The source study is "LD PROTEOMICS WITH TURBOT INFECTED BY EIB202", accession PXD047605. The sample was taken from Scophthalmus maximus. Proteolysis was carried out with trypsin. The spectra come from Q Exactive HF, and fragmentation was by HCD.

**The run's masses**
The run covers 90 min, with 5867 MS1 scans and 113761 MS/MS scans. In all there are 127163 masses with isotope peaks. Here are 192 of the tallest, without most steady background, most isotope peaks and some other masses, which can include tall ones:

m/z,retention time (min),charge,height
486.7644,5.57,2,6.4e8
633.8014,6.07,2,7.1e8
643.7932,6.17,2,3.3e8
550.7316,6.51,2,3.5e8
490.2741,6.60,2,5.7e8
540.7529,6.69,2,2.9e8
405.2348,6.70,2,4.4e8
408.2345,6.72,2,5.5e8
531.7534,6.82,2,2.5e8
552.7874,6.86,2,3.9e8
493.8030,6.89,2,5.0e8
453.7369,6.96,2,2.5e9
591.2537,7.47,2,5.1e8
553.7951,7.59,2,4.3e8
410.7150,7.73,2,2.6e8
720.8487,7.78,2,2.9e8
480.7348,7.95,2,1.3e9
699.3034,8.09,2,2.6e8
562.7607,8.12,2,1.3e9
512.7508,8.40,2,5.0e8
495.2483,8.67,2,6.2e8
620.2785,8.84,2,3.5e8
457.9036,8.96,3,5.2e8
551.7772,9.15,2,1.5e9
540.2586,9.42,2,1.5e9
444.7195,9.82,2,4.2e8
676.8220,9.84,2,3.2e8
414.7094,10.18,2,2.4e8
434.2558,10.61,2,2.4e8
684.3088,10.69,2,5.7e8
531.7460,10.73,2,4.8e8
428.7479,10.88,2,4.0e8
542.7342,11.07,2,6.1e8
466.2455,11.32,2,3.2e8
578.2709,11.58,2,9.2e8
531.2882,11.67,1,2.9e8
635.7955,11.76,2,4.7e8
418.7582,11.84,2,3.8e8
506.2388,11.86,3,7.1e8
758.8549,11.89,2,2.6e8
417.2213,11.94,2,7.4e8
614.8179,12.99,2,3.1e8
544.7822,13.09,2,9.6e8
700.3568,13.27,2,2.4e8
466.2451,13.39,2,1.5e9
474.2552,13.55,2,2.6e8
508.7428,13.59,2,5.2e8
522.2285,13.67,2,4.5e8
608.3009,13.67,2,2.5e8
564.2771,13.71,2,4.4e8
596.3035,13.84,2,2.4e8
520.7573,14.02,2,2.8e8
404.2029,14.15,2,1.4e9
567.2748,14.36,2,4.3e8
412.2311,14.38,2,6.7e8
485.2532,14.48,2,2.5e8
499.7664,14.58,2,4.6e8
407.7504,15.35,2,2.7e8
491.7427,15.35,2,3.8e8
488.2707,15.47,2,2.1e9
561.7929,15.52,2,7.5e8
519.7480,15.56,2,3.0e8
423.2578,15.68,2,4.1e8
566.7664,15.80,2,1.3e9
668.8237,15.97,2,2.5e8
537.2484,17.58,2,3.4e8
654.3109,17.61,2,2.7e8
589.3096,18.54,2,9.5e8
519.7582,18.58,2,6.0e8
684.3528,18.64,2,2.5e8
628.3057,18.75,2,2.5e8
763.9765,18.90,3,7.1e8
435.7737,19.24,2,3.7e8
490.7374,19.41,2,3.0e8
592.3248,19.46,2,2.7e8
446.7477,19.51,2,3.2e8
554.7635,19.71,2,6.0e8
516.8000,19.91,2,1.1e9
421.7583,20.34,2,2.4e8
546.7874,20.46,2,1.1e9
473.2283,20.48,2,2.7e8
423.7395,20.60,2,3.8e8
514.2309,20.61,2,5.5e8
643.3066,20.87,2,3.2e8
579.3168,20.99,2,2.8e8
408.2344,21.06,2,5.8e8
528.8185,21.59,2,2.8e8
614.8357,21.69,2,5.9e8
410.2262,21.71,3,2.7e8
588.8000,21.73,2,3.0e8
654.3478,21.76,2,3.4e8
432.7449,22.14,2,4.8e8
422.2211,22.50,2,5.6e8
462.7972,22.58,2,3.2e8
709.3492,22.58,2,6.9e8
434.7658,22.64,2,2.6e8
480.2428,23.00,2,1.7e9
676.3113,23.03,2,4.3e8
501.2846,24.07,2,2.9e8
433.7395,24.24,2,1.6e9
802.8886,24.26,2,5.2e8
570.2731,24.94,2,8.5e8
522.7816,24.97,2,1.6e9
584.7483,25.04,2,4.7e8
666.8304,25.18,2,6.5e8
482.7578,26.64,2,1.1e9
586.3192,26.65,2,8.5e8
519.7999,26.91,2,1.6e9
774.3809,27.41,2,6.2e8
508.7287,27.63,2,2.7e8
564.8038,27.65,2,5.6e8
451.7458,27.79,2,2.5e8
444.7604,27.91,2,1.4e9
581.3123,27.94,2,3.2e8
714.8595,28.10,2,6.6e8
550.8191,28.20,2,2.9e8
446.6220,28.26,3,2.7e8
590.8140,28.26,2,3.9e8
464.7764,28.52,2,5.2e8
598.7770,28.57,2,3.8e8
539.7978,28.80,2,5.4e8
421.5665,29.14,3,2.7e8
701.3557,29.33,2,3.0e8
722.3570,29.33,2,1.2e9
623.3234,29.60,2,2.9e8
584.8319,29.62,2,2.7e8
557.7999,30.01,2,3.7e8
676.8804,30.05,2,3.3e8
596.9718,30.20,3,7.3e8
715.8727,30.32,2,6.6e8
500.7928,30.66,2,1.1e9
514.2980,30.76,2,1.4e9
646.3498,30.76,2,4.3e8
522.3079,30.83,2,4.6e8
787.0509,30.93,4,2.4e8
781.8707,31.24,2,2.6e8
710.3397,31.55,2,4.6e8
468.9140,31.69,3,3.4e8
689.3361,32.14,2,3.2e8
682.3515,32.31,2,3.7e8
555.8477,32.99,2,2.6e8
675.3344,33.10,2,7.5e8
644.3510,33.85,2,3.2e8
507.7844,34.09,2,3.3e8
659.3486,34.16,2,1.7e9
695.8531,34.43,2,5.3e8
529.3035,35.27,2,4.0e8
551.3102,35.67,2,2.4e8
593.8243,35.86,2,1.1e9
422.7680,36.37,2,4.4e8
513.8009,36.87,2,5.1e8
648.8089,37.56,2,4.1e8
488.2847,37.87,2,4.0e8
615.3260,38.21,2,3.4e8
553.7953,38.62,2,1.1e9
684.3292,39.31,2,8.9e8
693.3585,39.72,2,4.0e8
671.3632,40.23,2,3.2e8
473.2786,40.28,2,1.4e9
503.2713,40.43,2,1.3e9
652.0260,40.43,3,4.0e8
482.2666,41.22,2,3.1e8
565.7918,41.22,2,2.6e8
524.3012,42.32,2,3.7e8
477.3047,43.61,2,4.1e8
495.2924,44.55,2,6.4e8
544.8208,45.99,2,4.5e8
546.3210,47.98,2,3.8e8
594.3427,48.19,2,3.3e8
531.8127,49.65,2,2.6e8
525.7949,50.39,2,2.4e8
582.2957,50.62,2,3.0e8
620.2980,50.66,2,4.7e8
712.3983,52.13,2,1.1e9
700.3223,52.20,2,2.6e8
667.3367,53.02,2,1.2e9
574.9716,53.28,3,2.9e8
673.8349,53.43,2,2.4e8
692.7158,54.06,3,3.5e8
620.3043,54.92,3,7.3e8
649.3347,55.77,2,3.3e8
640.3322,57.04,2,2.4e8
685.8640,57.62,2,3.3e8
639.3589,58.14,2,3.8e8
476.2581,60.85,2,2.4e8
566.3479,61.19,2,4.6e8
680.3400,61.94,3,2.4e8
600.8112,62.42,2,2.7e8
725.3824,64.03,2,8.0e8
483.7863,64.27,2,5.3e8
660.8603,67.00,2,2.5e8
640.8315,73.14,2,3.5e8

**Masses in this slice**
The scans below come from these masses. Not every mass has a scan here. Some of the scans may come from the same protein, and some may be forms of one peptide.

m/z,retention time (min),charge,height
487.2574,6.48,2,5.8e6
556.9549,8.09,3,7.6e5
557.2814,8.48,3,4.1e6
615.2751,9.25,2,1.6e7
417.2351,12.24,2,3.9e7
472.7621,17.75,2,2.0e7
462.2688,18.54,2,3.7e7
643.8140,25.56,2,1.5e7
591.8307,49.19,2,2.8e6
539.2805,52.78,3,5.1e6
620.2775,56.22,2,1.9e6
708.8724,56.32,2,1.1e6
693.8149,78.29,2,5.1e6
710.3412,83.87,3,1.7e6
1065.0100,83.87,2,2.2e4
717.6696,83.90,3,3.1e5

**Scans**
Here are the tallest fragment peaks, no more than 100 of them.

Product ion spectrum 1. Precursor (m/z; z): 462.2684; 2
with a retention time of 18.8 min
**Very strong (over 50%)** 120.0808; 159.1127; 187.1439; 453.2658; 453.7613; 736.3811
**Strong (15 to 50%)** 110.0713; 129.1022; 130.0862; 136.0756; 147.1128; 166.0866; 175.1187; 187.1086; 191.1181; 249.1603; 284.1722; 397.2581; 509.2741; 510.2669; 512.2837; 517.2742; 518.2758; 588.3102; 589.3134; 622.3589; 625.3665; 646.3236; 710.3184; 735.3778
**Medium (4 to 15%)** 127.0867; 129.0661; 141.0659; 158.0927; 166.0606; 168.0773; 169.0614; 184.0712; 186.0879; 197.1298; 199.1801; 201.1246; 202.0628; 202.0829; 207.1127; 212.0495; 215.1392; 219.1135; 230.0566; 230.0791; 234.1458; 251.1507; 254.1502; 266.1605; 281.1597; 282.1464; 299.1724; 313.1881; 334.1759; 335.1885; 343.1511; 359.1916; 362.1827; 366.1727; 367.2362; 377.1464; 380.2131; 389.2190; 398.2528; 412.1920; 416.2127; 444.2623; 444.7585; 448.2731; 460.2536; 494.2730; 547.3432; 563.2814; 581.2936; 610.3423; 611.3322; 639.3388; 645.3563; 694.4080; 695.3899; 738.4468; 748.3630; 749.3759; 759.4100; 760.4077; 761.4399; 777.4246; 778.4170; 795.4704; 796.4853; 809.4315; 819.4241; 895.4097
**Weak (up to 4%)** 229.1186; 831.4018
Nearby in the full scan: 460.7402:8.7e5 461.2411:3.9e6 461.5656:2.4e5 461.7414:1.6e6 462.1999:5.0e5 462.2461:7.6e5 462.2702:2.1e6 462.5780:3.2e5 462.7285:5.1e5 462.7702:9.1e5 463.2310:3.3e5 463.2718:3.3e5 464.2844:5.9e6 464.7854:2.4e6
Rank 1: QGLLDIHK, probability 99%
Annotated peaks: immonium H = 110.0713 | y1-H2O = 129.1022 | y1-NH3 = 130.0862 | y1 = 147.1128 | a2 = 158.0927 | b2-H2O = 168.0773 | b2-NH3 = 169.0614 | b2 = 186.0879 | y2-H2O = 266.1605 | b3-H2O = 281.1597 | b3-NH3 = 282.1464 | y2 = 284.1722 | b3 = 299.1724 | y5(2+) = 313.1881 | b7-H2O(2+) = 380.2131 | b7(2+) = 389.2190 | y3 = 397.2581 | precursor-H2O(2+) = 453.2658 | precursor-NH3(2+) = 453.7613 | y4-H2O = 494.2730 | b5-H2O = 509.2741 | y4 = 512.2837 | b6-H2O = 622.3589 | y5 = 625.3665 | y6 = 738.4468 | b7-H2O = 759.4100 | b7-NH3 = 760.4077 | b7 = 777.4246 | y7 = 795.4704

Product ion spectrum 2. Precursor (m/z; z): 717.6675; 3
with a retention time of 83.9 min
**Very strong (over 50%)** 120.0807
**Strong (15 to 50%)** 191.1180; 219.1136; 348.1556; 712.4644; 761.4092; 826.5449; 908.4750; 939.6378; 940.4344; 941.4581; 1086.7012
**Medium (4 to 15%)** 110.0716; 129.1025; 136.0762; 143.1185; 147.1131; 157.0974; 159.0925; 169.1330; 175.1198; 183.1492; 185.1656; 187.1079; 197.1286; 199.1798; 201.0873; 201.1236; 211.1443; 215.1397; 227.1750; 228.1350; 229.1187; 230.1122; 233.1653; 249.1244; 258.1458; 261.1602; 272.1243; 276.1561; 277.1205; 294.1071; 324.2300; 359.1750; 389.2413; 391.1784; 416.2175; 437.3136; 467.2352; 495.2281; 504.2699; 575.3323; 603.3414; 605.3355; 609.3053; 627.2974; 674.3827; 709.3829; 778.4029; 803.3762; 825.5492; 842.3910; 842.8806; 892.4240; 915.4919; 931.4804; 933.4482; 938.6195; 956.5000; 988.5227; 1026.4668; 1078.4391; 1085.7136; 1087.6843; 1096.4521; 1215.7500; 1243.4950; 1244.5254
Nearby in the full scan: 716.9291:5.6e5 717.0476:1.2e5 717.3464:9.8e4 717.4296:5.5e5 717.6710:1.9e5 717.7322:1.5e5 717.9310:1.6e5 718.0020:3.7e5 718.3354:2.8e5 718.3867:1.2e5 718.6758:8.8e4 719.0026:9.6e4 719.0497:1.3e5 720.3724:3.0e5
Rank 1: VGDPVEDFNTFFSAVIDEK and a sodium ion in place of a proton (+21.982 Da), position not fixed by the fragments, probability 90%
Annotated peaks: immonium F = 120.0807 | a2 = 129.1025 | y1 = 147.1131 | b2 = 157.0974 | y2-H2O = 258.1458 | b3 = 272.1243 | y2 = 276.1561 | int PVE(na) = 348.1556 | y3 = 391.1784 | y4 = 504.2699 | y5 = 603.3414 | y11-NH3(2+) = 627.2974 | y6 = 674.3827 | y7 = 761.4092 | y14(2+) = 842.3910 | y8 = 908.4750 | y16(2+) = 940.4344 | y18(2+) = 1026.4668 | b10-H2O = 1078.4391 | b10 = 1096.4521

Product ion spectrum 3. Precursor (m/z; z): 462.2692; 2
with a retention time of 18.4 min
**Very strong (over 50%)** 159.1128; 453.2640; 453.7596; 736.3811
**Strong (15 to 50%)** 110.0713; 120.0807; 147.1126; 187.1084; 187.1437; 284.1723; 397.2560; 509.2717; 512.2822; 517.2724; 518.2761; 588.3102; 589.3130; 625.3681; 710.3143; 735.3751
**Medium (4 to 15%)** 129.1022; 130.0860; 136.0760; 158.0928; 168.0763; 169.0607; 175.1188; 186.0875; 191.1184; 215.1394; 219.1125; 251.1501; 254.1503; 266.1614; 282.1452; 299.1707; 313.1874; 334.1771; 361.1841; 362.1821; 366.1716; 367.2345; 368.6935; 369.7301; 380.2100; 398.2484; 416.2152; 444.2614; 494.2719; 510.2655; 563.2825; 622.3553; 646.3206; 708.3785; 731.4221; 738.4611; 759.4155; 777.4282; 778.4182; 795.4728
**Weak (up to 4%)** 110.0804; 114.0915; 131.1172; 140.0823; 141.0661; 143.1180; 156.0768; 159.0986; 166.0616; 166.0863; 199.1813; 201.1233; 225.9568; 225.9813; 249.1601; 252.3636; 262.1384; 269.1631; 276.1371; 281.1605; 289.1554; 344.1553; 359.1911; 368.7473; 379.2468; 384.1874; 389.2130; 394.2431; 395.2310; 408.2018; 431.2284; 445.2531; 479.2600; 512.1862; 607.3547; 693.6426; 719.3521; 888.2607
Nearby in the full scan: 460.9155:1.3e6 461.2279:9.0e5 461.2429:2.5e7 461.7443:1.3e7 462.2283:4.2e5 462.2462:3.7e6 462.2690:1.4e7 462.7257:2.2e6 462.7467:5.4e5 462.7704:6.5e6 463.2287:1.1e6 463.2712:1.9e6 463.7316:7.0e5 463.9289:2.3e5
Same precursor as scan 1 and at about the same time. Shared peaks include scan 1's y1, y2, y3, y4, y5, y5(2+), y6 and y7.
Rank 1: QGLLDIHK, probability 99%
Annotated peaks: immonium H = 110.0713 | y1-H2O = 129.1022 | y1-NH3 = 130.0860 | y1 = 147.1126 | a2 = 158.0928 | b2-H2O = 168.0763 | b2-NH3 = 169.0607 | b2 = 186.0875 | int IH = 251.1501 | y2-H2O = 266.1614 | b3-H2O = 281.1605 | b3-NH3 = 282.1452 | y2 = 284.1723 | b3 = 299.1707 | y5(2+) = 313.1874 | y6(2+) = 369.7301 | y3-H2O = 379.2468 | b7-H2O(2+) = 380.2100 | b7(2+) = 389.2130 | b4-H2O = 394.2431 | b4-NH3 = 395.2310 | y3 = 397.2560 | precursor-H2O(2+) = 453.2640 | precursor-NH3(2+) = 453.7596 | int LDIH = 479.2600 | y4-H2O = 494.2719 | b5-H2O = 509.2717 | y4 = 512.2822 | y5-H2O = 607.3547 | b6-H2O = 622.3553 | y5 = 625.3681 | y6 = 738.4611 | b7-H2O = 759.4155 | b7 = 777.4282 | y7 = 795.4728

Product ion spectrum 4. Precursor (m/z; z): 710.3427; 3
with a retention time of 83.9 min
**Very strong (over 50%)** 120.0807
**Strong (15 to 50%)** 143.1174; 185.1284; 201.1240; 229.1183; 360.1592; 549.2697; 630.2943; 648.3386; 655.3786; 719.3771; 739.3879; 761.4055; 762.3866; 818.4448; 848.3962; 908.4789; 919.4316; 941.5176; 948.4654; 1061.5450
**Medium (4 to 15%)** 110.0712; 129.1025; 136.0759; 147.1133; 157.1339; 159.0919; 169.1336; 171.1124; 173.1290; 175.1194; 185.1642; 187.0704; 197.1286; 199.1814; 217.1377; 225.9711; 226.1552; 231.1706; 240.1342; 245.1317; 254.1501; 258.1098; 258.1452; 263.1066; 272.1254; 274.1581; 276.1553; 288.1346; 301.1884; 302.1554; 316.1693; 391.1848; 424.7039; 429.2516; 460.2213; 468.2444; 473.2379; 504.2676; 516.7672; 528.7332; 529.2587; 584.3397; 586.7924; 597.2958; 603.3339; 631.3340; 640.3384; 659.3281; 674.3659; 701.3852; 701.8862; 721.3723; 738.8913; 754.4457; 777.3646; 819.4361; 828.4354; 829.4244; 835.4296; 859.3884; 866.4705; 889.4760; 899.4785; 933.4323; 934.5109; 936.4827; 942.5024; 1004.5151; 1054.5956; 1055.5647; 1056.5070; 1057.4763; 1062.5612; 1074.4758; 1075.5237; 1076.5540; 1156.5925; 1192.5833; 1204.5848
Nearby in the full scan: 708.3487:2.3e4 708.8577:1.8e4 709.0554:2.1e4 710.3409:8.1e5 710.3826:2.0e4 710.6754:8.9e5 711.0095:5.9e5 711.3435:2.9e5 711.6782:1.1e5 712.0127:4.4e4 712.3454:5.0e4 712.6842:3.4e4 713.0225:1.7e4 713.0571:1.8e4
Against scan 2, this peptide measures about 21.97 Da lighter. Recurring here: scan 2's b3, y1, y2, y3, y4, y5, y7 and y8. Moved by the same mass: scan 2's b10 to 1074.4758.
Rank 1: VGDPVEDFNTFFSAVIDEK, probability 99%
Annotated peaks: immonium F = 120.0807 | a2 = 129.1025 | y1 = 147.1133 | y2-H2O = 258.1452 | b3 = 272.1254 | y2 = 276.1553 | y3 = 391.1848 | b5 = 468.2444 | y4 = 504.2676 | b6 = 597.2958 | y5 = 603.3339 | y6 = 674.3659 | y7 = 761.4055 | b8 = 859.3884 | y8 = 908.4789 | b10 = 1074.4758 | y10 = 1156.5925

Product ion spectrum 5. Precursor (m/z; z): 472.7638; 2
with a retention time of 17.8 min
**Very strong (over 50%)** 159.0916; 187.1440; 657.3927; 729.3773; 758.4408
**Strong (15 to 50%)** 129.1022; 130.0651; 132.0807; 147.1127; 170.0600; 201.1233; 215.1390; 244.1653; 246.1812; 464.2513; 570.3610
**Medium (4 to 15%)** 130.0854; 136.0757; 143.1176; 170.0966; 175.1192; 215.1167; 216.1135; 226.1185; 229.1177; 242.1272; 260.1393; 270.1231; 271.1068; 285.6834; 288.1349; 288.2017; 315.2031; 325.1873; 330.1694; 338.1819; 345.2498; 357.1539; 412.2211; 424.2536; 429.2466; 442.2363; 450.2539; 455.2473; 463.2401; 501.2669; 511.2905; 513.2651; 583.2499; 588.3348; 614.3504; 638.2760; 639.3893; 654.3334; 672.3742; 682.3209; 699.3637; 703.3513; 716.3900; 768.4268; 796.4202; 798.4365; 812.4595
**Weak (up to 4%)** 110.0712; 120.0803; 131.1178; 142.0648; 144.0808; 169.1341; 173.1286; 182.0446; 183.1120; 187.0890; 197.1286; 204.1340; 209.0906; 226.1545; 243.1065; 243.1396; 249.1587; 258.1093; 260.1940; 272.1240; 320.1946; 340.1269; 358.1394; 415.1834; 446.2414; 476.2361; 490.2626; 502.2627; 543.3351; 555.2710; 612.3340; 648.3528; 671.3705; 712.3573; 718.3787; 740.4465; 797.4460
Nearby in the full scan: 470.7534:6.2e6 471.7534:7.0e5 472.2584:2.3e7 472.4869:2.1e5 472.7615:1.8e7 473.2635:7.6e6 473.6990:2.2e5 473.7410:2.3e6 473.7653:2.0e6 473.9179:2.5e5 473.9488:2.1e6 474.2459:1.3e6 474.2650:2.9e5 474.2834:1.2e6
Rank 1: WTSPQVVK, probability 99%
Annotated peaks: y1-H2O = 129.1022 | y1-NH3 = 130.0854 | y1 = 147.1127 | immonium W = 159.0916 | y2 = 246.1812 | a2 = 260.1393 | b2-H2O = 270.1231 | y5(2+) = 285.6834 | b2 = 288.1349 | y6-H2O(2+) = 320.1946 | int PQV = 325.1873 | y3 = 345.2498 | b3-H2O = 357.1539 | int SPQV = 412.2211 | int PQVV = 424.2536 | precursor-NH3(2+) = 464.2513 | y5 = 570.3610 | b5-NH3 = 583.2499 | y6 = 657.3927 | b6-NH3 = 682.3209 | y7 = 758.4408

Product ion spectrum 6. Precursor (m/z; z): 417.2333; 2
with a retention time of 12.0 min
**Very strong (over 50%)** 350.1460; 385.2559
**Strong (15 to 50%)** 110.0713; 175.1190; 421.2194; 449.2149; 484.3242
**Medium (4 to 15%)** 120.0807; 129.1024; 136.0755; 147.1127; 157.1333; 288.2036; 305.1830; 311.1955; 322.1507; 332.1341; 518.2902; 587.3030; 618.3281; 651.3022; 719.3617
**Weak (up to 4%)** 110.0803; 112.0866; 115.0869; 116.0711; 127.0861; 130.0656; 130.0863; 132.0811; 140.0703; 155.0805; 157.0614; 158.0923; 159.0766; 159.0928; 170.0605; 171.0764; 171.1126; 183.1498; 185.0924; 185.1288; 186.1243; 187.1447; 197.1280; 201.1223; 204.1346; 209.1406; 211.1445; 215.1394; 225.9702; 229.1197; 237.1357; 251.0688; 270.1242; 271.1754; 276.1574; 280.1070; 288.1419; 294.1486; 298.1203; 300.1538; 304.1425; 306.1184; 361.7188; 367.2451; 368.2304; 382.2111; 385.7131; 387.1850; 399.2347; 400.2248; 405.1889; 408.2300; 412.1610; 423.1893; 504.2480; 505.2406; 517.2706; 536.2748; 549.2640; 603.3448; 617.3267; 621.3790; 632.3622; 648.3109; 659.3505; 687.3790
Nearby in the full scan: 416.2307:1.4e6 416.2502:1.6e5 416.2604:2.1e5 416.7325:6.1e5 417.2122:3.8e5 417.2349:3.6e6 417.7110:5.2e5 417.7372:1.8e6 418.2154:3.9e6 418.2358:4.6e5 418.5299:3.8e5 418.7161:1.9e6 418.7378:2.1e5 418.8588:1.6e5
Rank 1: (pyro)-QTHVPLR, probability 99%
Annotated peaks: immonium H = 110.0713 | immonium R-NH3 = 112.0866 | y1-NH3 = 158.0923 | y1 = 175.1190 | int PL-CO = 183.1498 | a2 = 185.0924 | int VP = 197.1280 | int HV-CO = 209.1406 | int PL = 211.1445 | int HV = 237.1357 | y2-NH3 = 271.1754 | y2 = 288.2036 | y5(2+) = 311.1955 | a3 = 322.1507 | b3-H2O = 332.1341 | b3 = 350.1460 | y6(2+) = 361.7188 | y3-H2O = 367.2451 | y3-NH3 = 368.2304 | y3 = 385.2559 | precursor-H2O(2+) = 408.2300 | a4 = 421.2194 | b4 = 449.2149 | y4 = 484.3242 | y5 = 621.3790 | b6 = 659.3505

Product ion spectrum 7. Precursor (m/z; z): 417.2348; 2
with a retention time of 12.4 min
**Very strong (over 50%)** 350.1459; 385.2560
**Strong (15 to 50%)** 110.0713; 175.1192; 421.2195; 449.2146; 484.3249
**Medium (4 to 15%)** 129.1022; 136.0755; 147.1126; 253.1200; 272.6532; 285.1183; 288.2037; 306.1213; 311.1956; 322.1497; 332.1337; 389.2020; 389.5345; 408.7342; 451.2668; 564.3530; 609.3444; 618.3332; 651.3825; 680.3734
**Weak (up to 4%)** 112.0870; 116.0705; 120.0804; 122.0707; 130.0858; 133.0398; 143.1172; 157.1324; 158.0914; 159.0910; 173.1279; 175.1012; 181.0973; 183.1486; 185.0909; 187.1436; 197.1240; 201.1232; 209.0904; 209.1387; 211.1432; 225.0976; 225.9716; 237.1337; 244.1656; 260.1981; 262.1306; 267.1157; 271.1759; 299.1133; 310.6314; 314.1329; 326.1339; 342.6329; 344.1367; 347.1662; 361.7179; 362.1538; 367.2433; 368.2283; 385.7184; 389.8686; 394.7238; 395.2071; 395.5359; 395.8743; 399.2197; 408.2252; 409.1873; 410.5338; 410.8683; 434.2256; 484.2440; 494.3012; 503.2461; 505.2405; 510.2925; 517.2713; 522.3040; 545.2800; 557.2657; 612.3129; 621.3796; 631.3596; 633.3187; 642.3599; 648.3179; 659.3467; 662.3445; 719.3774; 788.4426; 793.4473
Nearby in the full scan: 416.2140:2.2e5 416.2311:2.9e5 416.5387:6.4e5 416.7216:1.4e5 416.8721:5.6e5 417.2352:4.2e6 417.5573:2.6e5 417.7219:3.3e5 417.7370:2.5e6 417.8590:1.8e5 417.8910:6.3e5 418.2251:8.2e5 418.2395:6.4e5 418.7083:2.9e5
Same precursor as scan 6 and at about the same time. The peaks in common include that scan's b6, y1, y2, y3, y4, y5, y5(2+) and y6(2+).
Rank 1: (pyro)-QTHVPLR, probability 99%
Annotated peaks: immonium H = 110.0713 | immonium R-NH3 = 112.0870 | y1-NH3 = 158.0914 | y1 = 175.1192 | int PL-CO = 183.1486 | a2 = 185.0909 | int HV-CO = 209.1387 | int PL = 211.1432 | int HV = 237.1337 | y2-NH3 = 271.1759 | y2 = 288.2037 | y5(2+) = 311.1956 | a3 = 322.1497 | b3-H2O = 332.1337 | b3 = 350.1459 | y6(2+) = 361.7179 | y3-H2O = 367.2433 | y3-NH3 = 368.2283 | y3 = 385.2560 | a4 = 421.2195 | b4 = 449.2146 | y4 = 484.3249 | y5 = 621.3796 | a6 = 631.3596 | b6 = 659.3467

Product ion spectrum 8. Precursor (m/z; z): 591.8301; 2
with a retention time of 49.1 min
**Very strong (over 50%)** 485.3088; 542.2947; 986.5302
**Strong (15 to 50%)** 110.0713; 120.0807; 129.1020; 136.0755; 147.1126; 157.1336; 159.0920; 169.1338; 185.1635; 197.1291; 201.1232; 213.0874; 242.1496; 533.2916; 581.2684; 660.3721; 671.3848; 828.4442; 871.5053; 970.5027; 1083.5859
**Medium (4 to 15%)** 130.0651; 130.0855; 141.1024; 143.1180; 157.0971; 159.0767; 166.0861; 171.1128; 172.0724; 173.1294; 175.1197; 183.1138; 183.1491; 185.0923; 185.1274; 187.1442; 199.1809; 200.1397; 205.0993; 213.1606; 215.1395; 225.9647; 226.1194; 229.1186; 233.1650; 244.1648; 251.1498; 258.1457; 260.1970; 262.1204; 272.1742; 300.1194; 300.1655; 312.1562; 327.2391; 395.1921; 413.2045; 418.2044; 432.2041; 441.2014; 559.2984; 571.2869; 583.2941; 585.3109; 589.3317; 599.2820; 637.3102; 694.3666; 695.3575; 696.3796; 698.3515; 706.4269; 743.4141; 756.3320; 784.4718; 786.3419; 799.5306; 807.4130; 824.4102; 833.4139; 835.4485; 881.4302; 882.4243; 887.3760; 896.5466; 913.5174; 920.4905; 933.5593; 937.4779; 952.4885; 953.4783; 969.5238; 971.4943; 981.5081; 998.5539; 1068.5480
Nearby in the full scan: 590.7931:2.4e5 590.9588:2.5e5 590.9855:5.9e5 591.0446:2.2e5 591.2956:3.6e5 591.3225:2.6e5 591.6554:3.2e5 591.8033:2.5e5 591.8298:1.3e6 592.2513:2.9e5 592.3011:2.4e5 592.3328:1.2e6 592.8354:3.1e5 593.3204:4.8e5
Rank 1: VPDSLWPQIK, probability 99%
Annotated peaks: y1-H2O = 129.1020 | y1-NH3 = 130.0855 | y1 = 147.1126 | immonium W = 159.0920 | a2 = 169.1338 | b2 = 197.1291 | y2 = 260.1970 | int PDS = 300.1194 | b3 = 312.1562 | int PDSL = 413.2045 | y4 = 485.3088 | y9-H2O(2+) = 533.2916 | y9(2+) = 542.2947 | int PDSLW = 599.2820 | y5 = 671.3848 | b6 = 698.3515 | y6 = 784.4718 | y7 = 871.5053 | y8 = 986.5302 | y9 = 1083.5859

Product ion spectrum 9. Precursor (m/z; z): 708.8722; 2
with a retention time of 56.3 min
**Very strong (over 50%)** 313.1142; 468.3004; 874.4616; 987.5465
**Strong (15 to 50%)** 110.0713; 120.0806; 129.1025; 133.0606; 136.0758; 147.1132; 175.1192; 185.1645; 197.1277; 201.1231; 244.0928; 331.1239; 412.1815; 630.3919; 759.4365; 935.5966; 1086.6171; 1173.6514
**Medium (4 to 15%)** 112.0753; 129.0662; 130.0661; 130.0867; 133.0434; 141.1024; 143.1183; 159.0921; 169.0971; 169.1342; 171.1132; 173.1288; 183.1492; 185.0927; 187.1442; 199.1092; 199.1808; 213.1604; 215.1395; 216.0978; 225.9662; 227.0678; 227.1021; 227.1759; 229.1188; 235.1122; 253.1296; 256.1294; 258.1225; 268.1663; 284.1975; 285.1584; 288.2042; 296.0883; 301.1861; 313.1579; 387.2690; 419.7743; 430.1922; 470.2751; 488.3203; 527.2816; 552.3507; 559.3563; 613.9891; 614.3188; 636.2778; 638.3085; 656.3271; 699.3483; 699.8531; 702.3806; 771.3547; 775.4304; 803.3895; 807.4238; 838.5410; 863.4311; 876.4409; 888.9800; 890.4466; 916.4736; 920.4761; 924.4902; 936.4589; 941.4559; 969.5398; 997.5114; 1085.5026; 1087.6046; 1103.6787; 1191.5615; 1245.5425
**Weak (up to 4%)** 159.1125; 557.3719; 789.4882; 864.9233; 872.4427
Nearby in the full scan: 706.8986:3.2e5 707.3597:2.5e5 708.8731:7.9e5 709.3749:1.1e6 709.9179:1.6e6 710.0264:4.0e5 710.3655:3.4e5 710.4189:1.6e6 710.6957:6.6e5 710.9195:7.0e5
Rank 1: DQSVIDEAATVLR, probability 99%
Annotated peaks: y1 = 175.1192 | a2 = 216.0978 | b2-NH3 = 227.0678 | b2 = 244.0928 | y2 = 288.2042 | b3-H2O = 313.1142 | b3 = 331.1239 | y3 = 387.2690 | b4-H2O = 412.1815 | b4 = 430.1922 | y4 = 488.3203 | y5 = 559.3563 | y6 = 630.3919 | y7 = 759.4365 | y8 = 874.4616 | y9-H2O = 969.5398 | y9 = 987.5465 | y10 = 1086.6171 | y11 = 1173.6514

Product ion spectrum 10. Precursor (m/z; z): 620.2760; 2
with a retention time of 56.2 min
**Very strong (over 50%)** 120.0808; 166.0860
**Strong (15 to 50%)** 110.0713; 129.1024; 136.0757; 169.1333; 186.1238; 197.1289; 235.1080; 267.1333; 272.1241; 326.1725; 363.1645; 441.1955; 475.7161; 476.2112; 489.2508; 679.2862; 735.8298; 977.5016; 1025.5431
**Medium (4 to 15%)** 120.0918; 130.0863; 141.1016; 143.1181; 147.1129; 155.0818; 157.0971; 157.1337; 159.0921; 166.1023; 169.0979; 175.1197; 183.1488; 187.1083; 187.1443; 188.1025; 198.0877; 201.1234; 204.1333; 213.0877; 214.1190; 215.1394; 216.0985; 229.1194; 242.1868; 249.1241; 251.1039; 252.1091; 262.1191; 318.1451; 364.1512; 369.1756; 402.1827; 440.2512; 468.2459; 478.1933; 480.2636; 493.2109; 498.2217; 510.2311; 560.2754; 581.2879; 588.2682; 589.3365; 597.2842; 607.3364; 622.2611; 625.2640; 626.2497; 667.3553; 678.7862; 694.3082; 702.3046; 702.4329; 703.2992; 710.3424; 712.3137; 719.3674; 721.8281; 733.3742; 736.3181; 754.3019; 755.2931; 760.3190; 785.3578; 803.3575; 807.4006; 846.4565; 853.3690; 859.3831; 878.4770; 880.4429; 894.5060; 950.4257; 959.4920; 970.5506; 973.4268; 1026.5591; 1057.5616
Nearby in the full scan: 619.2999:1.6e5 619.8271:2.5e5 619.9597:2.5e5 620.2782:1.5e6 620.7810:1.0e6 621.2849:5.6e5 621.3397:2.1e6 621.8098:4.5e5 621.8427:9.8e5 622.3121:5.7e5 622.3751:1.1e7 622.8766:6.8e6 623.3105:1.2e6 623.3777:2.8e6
Compared with scan 4, this peptide measures about 889.47 Da lighter. The peaks in common include scan 4's b3, b5, b6 and b8.
Rank 1: VGDPVEDFNTF, probability 90%
Annotated peaks: immonium F = 120.0808 | a2 = 129.1024 | b2 = 157.0971 | y1 = 166.0860 | y2-H2O = 249.1241 | y2 = 267.1333 | b3 = 272.1241 | int PVE = 326.1725 | y3-H2O = 363.1645 | y3-NH3 = 364.1512 | b4 = 369.1756 | a5 = 440.2512 | int DPVE = 441.1955 | b5 = 468.2459 | int DFNT = 478.1933 | y4-H2O = 510.2311 | int PVEDF = 588.2682 | b6 = 597.2842 | y5-H2O = 625.2640 | y5-NH3 = 626.2497 | b7-H2O = 694.3082 | int PVEDFN = 702.3046 | b7 = 712.3137 | y6-H2O = 754.3019 | y6-NH3 = 755.2931 | y7-H2O = 853.3690 | b8 = 859.3831 | y8-H2O = 950.4257 | b9 = 973.4268

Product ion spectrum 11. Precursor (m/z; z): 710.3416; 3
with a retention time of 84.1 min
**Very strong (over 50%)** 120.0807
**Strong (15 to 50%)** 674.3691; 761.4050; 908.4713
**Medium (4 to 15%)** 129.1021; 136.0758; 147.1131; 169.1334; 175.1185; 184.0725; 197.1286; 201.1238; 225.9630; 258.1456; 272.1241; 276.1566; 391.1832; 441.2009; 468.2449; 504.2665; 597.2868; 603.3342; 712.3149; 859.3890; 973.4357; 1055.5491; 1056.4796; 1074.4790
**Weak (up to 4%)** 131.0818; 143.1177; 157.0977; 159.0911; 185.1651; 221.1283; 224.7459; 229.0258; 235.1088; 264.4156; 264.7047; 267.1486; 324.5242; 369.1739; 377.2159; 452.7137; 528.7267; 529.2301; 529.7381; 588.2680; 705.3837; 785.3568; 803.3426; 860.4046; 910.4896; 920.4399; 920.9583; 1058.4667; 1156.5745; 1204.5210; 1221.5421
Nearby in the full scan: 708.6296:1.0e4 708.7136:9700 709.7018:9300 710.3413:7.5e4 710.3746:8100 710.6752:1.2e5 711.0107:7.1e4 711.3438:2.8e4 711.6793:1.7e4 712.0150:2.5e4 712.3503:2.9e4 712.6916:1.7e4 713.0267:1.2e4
Same precursor as scan 4 and at about the same time. The peaks in common include scan 4's y2, y3, y4, y5, y6, y7, y8 and y10.
Rank 1: VGDPVEDFNTFFSAVIDEK, probability 99%
Annotated peaks: immonium F = 120.0807 | a2 = 129.1021 | y1 = 147.1131 | b2 = 157.0977 | int PV-CO = 169.1334 | int PV = 197.1286 | int FS = 235.1088 | y2-H2O = 258.1456 | b3 = 272.1241 | y2 = 276.1566 | b4 = 369.1739 | y3 = 391.1832 | int DPVE = 441.2009 | b5 = 468.2449 | y4 = 504.2665 | int PVEDF = 588.2680 | b6 = 597.2868 | y5 = 603.3342 | y6 = 674.3691 | b7 = 712.3149 | y7 = 761.4050 | b8 = 859.3890 | y8 = 908.4713 | y16-H2O(2+) = 920.4399 | b9 = 973.4357 | y9 = 1055.5491 | b10 = 1074.4790 | y10 = 1156.5745 | b11-NH3 = 1204.5210 | b11 = 1221.5421

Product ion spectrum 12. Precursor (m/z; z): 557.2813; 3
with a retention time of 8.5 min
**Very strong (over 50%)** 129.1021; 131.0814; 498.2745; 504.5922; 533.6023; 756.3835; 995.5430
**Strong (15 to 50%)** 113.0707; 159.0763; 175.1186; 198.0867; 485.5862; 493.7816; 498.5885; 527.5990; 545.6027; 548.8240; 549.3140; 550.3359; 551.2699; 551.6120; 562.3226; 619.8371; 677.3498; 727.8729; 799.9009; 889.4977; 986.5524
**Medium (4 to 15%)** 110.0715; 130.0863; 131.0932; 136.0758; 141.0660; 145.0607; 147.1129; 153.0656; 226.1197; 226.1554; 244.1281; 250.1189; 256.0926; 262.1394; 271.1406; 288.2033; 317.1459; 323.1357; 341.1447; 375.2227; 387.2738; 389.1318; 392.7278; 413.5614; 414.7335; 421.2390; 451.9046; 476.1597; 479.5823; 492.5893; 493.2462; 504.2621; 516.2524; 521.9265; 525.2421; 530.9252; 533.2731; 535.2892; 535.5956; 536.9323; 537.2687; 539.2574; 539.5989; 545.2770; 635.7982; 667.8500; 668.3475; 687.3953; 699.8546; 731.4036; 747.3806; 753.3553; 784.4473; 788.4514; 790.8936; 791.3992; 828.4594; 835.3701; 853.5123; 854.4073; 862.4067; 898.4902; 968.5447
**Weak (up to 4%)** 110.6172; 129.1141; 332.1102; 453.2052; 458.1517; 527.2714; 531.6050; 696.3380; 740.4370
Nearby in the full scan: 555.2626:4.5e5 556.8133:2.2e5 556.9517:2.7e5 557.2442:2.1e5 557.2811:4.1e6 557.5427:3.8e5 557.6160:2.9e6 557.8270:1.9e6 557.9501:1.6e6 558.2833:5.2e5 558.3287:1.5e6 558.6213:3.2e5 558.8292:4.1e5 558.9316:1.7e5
Rank 1: ASGTN(deam)DKPGGPHYVLR, probability 99%
Annotated peaks: immonium H = 110.0715 | immonium R = 129.1141 | a2 = 131.0814 | immonium Y = 136.0758 | b2-H2O = 141.0660 | int SG = 145.0607 | b2 = 159.0763 | y1 = 175.1186 | b3-H2O = 198.0867 | int KP = 226.1554 | int DK = 244.1281 | y2 = 288.2033 | b4 = 317.1459 | int TN(deam)D = 332.1102 | y3 = 387.2738 | int GTN(deam)D = 389.1318 | y6(2+) = 392.7278 | y7(2+) = 421.2390 | y13(3+) = 485.5862 | y9(2+) = 498.2745 | y14(3+) = 504.5922 | y15(3+) = 533.6023 | y4 = 550.3359 | precursor-NH3(3+) = 551.6120 | y10(2+) = 562.3226 | y11(2+) = 619.8371 | y12-H2O(2+) = 668.3475 | y12(2+) = 677.3498 | y5 = 687.3953 | y13(2+) = 727.8729 | y14-H2O(2+) = 747.3806 | y14(2+) = 756.3835 | y6 = 784.4473 | y15-H2O(2+) = 790.8936 | y15-H2O(2+)+i = 791.3992 | y15(2+) = 799.9009 | y8 = 898.4902 | y9 = 995.5430

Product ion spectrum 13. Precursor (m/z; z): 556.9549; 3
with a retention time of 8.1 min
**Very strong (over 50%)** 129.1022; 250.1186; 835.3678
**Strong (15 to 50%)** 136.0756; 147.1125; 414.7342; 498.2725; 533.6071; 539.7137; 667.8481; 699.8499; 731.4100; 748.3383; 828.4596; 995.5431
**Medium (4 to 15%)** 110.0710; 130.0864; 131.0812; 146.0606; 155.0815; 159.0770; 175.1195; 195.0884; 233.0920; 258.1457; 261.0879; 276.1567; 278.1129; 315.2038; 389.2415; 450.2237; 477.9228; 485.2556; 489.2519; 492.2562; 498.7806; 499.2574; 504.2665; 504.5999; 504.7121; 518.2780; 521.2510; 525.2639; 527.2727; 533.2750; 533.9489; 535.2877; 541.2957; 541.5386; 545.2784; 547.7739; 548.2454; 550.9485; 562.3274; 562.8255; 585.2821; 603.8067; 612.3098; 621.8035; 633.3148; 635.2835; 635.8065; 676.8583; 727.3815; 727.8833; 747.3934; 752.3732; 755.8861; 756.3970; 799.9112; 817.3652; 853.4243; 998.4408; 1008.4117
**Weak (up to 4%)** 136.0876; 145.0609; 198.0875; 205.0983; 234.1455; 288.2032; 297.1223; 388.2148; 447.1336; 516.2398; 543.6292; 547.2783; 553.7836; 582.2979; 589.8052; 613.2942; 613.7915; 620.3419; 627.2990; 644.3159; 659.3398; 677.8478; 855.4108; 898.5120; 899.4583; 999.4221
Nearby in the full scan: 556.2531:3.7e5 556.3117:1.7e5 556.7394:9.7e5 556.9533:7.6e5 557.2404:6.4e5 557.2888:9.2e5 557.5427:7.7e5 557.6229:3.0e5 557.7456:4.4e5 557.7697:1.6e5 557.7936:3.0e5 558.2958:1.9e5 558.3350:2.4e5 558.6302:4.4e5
Relative to scan 12, the neutral mass is about 0.98 Da lighter. Shared peaks include that scan's b2, y1, y2, y9, y9(2+) and y10(2+). Moved by the same mass, divided by the ion's charge: scan 12's y12(2+) to 676.8583, y13(2+) to 727.3815, y13(3+) to 485.2556, y14(2+) to 755.8861, y14(3+) to 504.2665.
Rank 1: ASGTNDKPGGPHYVLR, probability 90%
Annotated peaks: immonium H = 110.0710 | a2 = 131.0812 | immonium Y = 136.0756 | b2 = 159.0770 | y1 = 175.1195 | b3-H2O = 198.0875 | y2 = 288.2032 | y13(3+) = 485.2556 | y9(2+) = 498.2725 | y14(3+) = 504.2665 | y14(3+)+i = 504.5999 | y15(3+) = 533.2750 | y15(3+)+i = 533.6071 | precursor-H2O(3+) = 550.9485 | y10(2+) = 562.3274 | y10(2+)+i = 562.8255 | y12-H2O(2+) = 667.8481 | y12(2+) = 676.8583 | y13(2+) = 727.3815 | y13(2+)+i = 727.8833 | y14(2+) = 755.8861 | y9 = 995.5431

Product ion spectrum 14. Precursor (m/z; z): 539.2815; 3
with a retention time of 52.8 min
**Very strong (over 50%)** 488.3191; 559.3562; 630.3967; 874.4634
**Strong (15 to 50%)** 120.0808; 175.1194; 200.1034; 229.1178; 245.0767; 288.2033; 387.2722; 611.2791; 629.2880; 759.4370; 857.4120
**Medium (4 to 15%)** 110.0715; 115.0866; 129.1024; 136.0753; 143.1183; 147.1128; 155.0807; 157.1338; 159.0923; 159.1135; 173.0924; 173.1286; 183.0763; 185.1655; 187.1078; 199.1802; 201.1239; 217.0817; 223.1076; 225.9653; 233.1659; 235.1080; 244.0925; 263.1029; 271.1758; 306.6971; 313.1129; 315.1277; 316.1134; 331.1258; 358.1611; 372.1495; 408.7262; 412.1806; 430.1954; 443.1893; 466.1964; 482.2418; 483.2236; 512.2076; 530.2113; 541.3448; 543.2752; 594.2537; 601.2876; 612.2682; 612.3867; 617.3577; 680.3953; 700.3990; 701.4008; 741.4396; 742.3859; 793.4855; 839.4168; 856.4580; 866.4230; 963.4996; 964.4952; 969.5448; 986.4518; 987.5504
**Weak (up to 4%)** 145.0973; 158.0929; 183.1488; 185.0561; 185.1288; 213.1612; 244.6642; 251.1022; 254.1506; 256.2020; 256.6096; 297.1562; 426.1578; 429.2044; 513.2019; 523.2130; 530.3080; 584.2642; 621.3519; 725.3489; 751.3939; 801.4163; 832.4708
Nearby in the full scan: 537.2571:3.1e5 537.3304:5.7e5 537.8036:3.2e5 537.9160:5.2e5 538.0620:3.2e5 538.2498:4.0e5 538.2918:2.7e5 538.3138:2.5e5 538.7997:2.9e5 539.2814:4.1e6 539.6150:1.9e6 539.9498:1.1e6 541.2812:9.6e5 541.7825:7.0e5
Relative to scan 9, this peptide measures about 199.09 Da heavier. Recurring here: that scan's y2, y3, y4, y5, y6, y7, y8 and y9. Shifted by that mass: that scan's b2 to 443.1893 (b4 here), b4 to 629.2880 (b6 here).
Rank 1: AQDQSVIDEAATVLR, probability 99%
Annotated peaks: int AT-CO = 145.0973 | int AT-H2O = 155.0807 | y1-NH3 = 158.0929 | int SV-CO = 159.1135 | int AT = 173.0924 | int TV-CO = 173.1286 | y1 = 175.1194 | b2-NH3 = 183.0763 | int VI-CO = 185.1655 | int SV = 187.1078 | b2 = 200.1034 | int TV = 201.1239 | int VI = 213.1612 | int DE-CO = 217.0817 | int ID = 229.1178 | int QD = 244.0925 | y4(2+) = 244.6642 | int DE = 245.0767 | y2-NH3 = 271.1758 | y2 = 288.2033 | y6-H2O(2+) = 306.6971 | int DQS-H2O = 313.1129 | b3 = 315.1277 | int DEA = 316.1134 | int DQS = 331.1258 | int IDE = 358.1611 | int QDQ = 372.1495 | y3 = 387.2722 | b4-NH3 = 426.1578 | int DQSV = 430.1954 | b4 = 443.1893 | y4 = 488.3191 | b5-H2O = 512.2076 | b5-NH3 = 513.2019 | y5-H2O = 541.3448 | y5 = 559.3562 | b6-H2O = 611.2791 | b6-NH3 = 612.2682 | y6-H2O = 612.3867 | b6 = 629.2880 | y6 = 630.3967 | b7-NH3 = 725.3489 | y7 = 759.4370 | y8-H2O = 856.4580 | b8 = 857.4120 | y8 = 874.4634 | y9-H2O = 969.5448 | b9 = 986.4518 | y9 = 987.5504

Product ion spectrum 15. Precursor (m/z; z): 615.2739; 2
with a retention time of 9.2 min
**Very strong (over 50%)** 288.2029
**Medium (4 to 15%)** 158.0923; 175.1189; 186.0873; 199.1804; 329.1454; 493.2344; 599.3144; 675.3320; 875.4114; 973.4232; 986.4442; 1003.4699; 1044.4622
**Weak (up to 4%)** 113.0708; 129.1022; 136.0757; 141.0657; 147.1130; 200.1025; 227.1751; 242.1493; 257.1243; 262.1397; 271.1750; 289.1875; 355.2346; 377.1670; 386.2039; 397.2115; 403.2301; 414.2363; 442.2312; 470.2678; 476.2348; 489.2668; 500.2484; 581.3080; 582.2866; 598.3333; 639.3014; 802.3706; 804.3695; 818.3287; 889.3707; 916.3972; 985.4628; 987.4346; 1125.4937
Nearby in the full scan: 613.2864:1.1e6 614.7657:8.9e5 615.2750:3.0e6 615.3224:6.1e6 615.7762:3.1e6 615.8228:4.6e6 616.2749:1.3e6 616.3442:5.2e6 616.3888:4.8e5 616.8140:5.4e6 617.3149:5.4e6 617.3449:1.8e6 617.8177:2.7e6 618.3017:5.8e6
Rank 1: NAAGNYYVN(deam)DK, probability 99%
Annotated peaks: y1-H2O = 129.1022 | immonium Y = 136.0757 | y1 = 147.1130 | a2 = 158.0923 | b2 = 186.0873 | b3 = 257.1243 | y2 = 262.1397 | y3 = 377.1670 | y4 = 476.2348 | y5 = 639.3014 | y7 = 916.3972 | y8 = 973.4232 | y9 = 1044.4622

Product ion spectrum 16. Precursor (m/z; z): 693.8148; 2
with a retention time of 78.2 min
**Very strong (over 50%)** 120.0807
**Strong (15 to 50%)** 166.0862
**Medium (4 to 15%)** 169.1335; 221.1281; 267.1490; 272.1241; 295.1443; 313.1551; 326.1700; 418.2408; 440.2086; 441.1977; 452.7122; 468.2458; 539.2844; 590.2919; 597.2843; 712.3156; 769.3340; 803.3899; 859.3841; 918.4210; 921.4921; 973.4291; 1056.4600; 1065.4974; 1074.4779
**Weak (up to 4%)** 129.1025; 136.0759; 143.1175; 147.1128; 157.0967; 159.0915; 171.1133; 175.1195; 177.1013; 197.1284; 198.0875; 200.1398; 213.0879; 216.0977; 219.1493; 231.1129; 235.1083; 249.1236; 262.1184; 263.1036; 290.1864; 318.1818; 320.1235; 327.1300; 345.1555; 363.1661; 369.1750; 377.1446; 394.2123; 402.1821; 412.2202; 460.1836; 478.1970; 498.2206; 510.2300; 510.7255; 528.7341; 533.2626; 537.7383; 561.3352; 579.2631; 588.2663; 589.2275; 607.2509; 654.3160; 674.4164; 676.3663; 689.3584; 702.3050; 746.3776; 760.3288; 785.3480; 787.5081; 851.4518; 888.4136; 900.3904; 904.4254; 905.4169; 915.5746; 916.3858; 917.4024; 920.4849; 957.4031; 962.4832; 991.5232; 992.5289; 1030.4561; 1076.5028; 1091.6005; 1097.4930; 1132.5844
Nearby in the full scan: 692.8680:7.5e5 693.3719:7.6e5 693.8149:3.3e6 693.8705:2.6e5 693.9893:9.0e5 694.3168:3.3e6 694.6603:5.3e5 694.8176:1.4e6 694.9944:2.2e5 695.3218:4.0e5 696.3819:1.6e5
Against scan 10, this peptide measures about 147.08 Da heavier. The peaks in common include scan 10's b3, b4, b5, b6, b7, b8, b9 and y1.
Rank 1: VGDPVEDFNTFF, probability 99%
Annotated peaks: immonium F = 120.0807 | a2 = 129.1025 | b2 = 157.0967 | y1 = 166.0862 | int PV-CO = 169.1335 | int PV = 197.1284 | int NT-H2O = 198.0875 | int DP = 213.0879 | int NT = 216.0977 | int TF-CO = 221.1281 | int TF-H2O = 231.1129 | int DF-CO = 235.1083 | int TF = 249.1236 | int FN = 262.1184 | int DF = 263.1036 | b3 = 272.1241 | y2-H2O = 295.1443 | y2 = 313.1551 | int PVE = 326.1700 | int FNT-H2O = 345.1555 | int FNT = 363.1661 | b4 = 369.1750 | int DFN = 377.1446 | int DPVE = 441.1977 | b5 = 468.2458 | int DFNT = 478.1970 | y4-H2O = 510.2300 | int PVEDF = 588.2663 | b6 = 597.2843 | int PVEDFN = 702.3050 | b7 = 712.3156 | b8 = 859.3841 | b9 = 973.4291 | b10-H2O = 1056.4600 | b10 = 1074.4779 | y9-H2O = 1097.4930

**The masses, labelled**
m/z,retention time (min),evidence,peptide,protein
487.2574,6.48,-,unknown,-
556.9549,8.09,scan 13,ASGTNDKPGGPHYVLR,"Delta-1-pyrroline-5-carboxylate dehydrogenase, mitochondrial (A0A2U9BEG0)"
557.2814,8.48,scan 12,ASGTN(deam)DKPGGPHYVLR,"Delta-1-pyrroline-5-carboxylate dehydrogenase, mitochondrial (A0A2U9BEG0)"
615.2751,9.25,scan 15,NAAGNYYVN(deam)DK,"Delta-1-pyrroline-5-carboxylate dehydrogenase, mitochondrial (A0A2U9BEG0)"
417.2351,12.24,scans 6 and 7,(pyro)-QTHVPLR,"Delta-1-pyrroline-5-carboxylate dehydrogenase, mitochondrial (A0A2U9BEG0)"
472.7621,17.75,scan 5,WTSPQVVK,"Delta-1-pyrroline-5-carboxylate dehydrogenase, mitochondrial (A0A2U9BEG0)"
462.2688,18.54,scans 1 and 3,QGLLDIHK,"Delta-1-pyrroline-5-carboxylate dehydrogenase, mitochondrial (A0A2U9BEG0)"
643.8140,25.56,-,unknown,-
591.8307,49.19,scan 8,VPDSLWPQIK,"Delta-1-pyrroline-5-carboxylate dehydrogenase, mitochondrial (A0A2U9BEG0)"
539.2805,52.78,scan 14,AQDQSVIDEAATVLR,"Delta-1-pyrroline-5-carboxylate dehydrogenase, mitochondrial (A0A2U9BEG0)"
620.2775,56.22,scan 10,VGDPVEDFNTF,"Delta-1-pyrroline-5-carboxylate dehydrogenase, mitochondrial (A0A2U9BEG0)"
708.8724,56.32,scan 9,DQSVIDEAATVLR,"Delta-1-pyrroline-5-carboxylate dehydrogenase, mitochondrial (A0A2U9BEG0)"
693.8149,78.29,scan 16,VGDPVEDFNTFF,"Delta-1-pyrroline-5-carboxylate dehydrogenase, mitochondrial (A0A2U9BEG0)"
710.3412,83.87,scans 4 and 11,VGDPVEDFNTFFSAVIDEK,"Delta-1-pyrroline-5-carboxylate dehydrogenase, mitochondrial (A0A2U9BEG0)"
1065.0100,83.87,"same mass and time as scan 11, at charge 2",VGDPVEDFNTFFSAVIDEK,"Delta-1-pyrroline-5-carboxylate dehydrogenase, mitochondrial (A0A2U9BEG0)"
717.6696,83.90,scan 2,VGDPVEDFNTFFSAVIDEK with a sodium ion in place of a proton (+21.982 Da) (unlocalised),"Delta-1-pyrroline-5-carboxylate dehydrogenase, mitochondrial (A0A2U9BEG0)"

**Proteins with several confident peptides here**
- Scans 1, 2, 3, 4, 5, 6, 7, 8, 9, 10, 11, 12, 13, 14, 15 and 16: 11 peptides of Delta-1-pyrroline-5-carboxylate dehydrogenase, mitochondrial (SMAX5B_005587, A0A2U9BEG0). These scans cover residues 352-369, 373-391, 480-505 and 521-551 of its 1889 residues.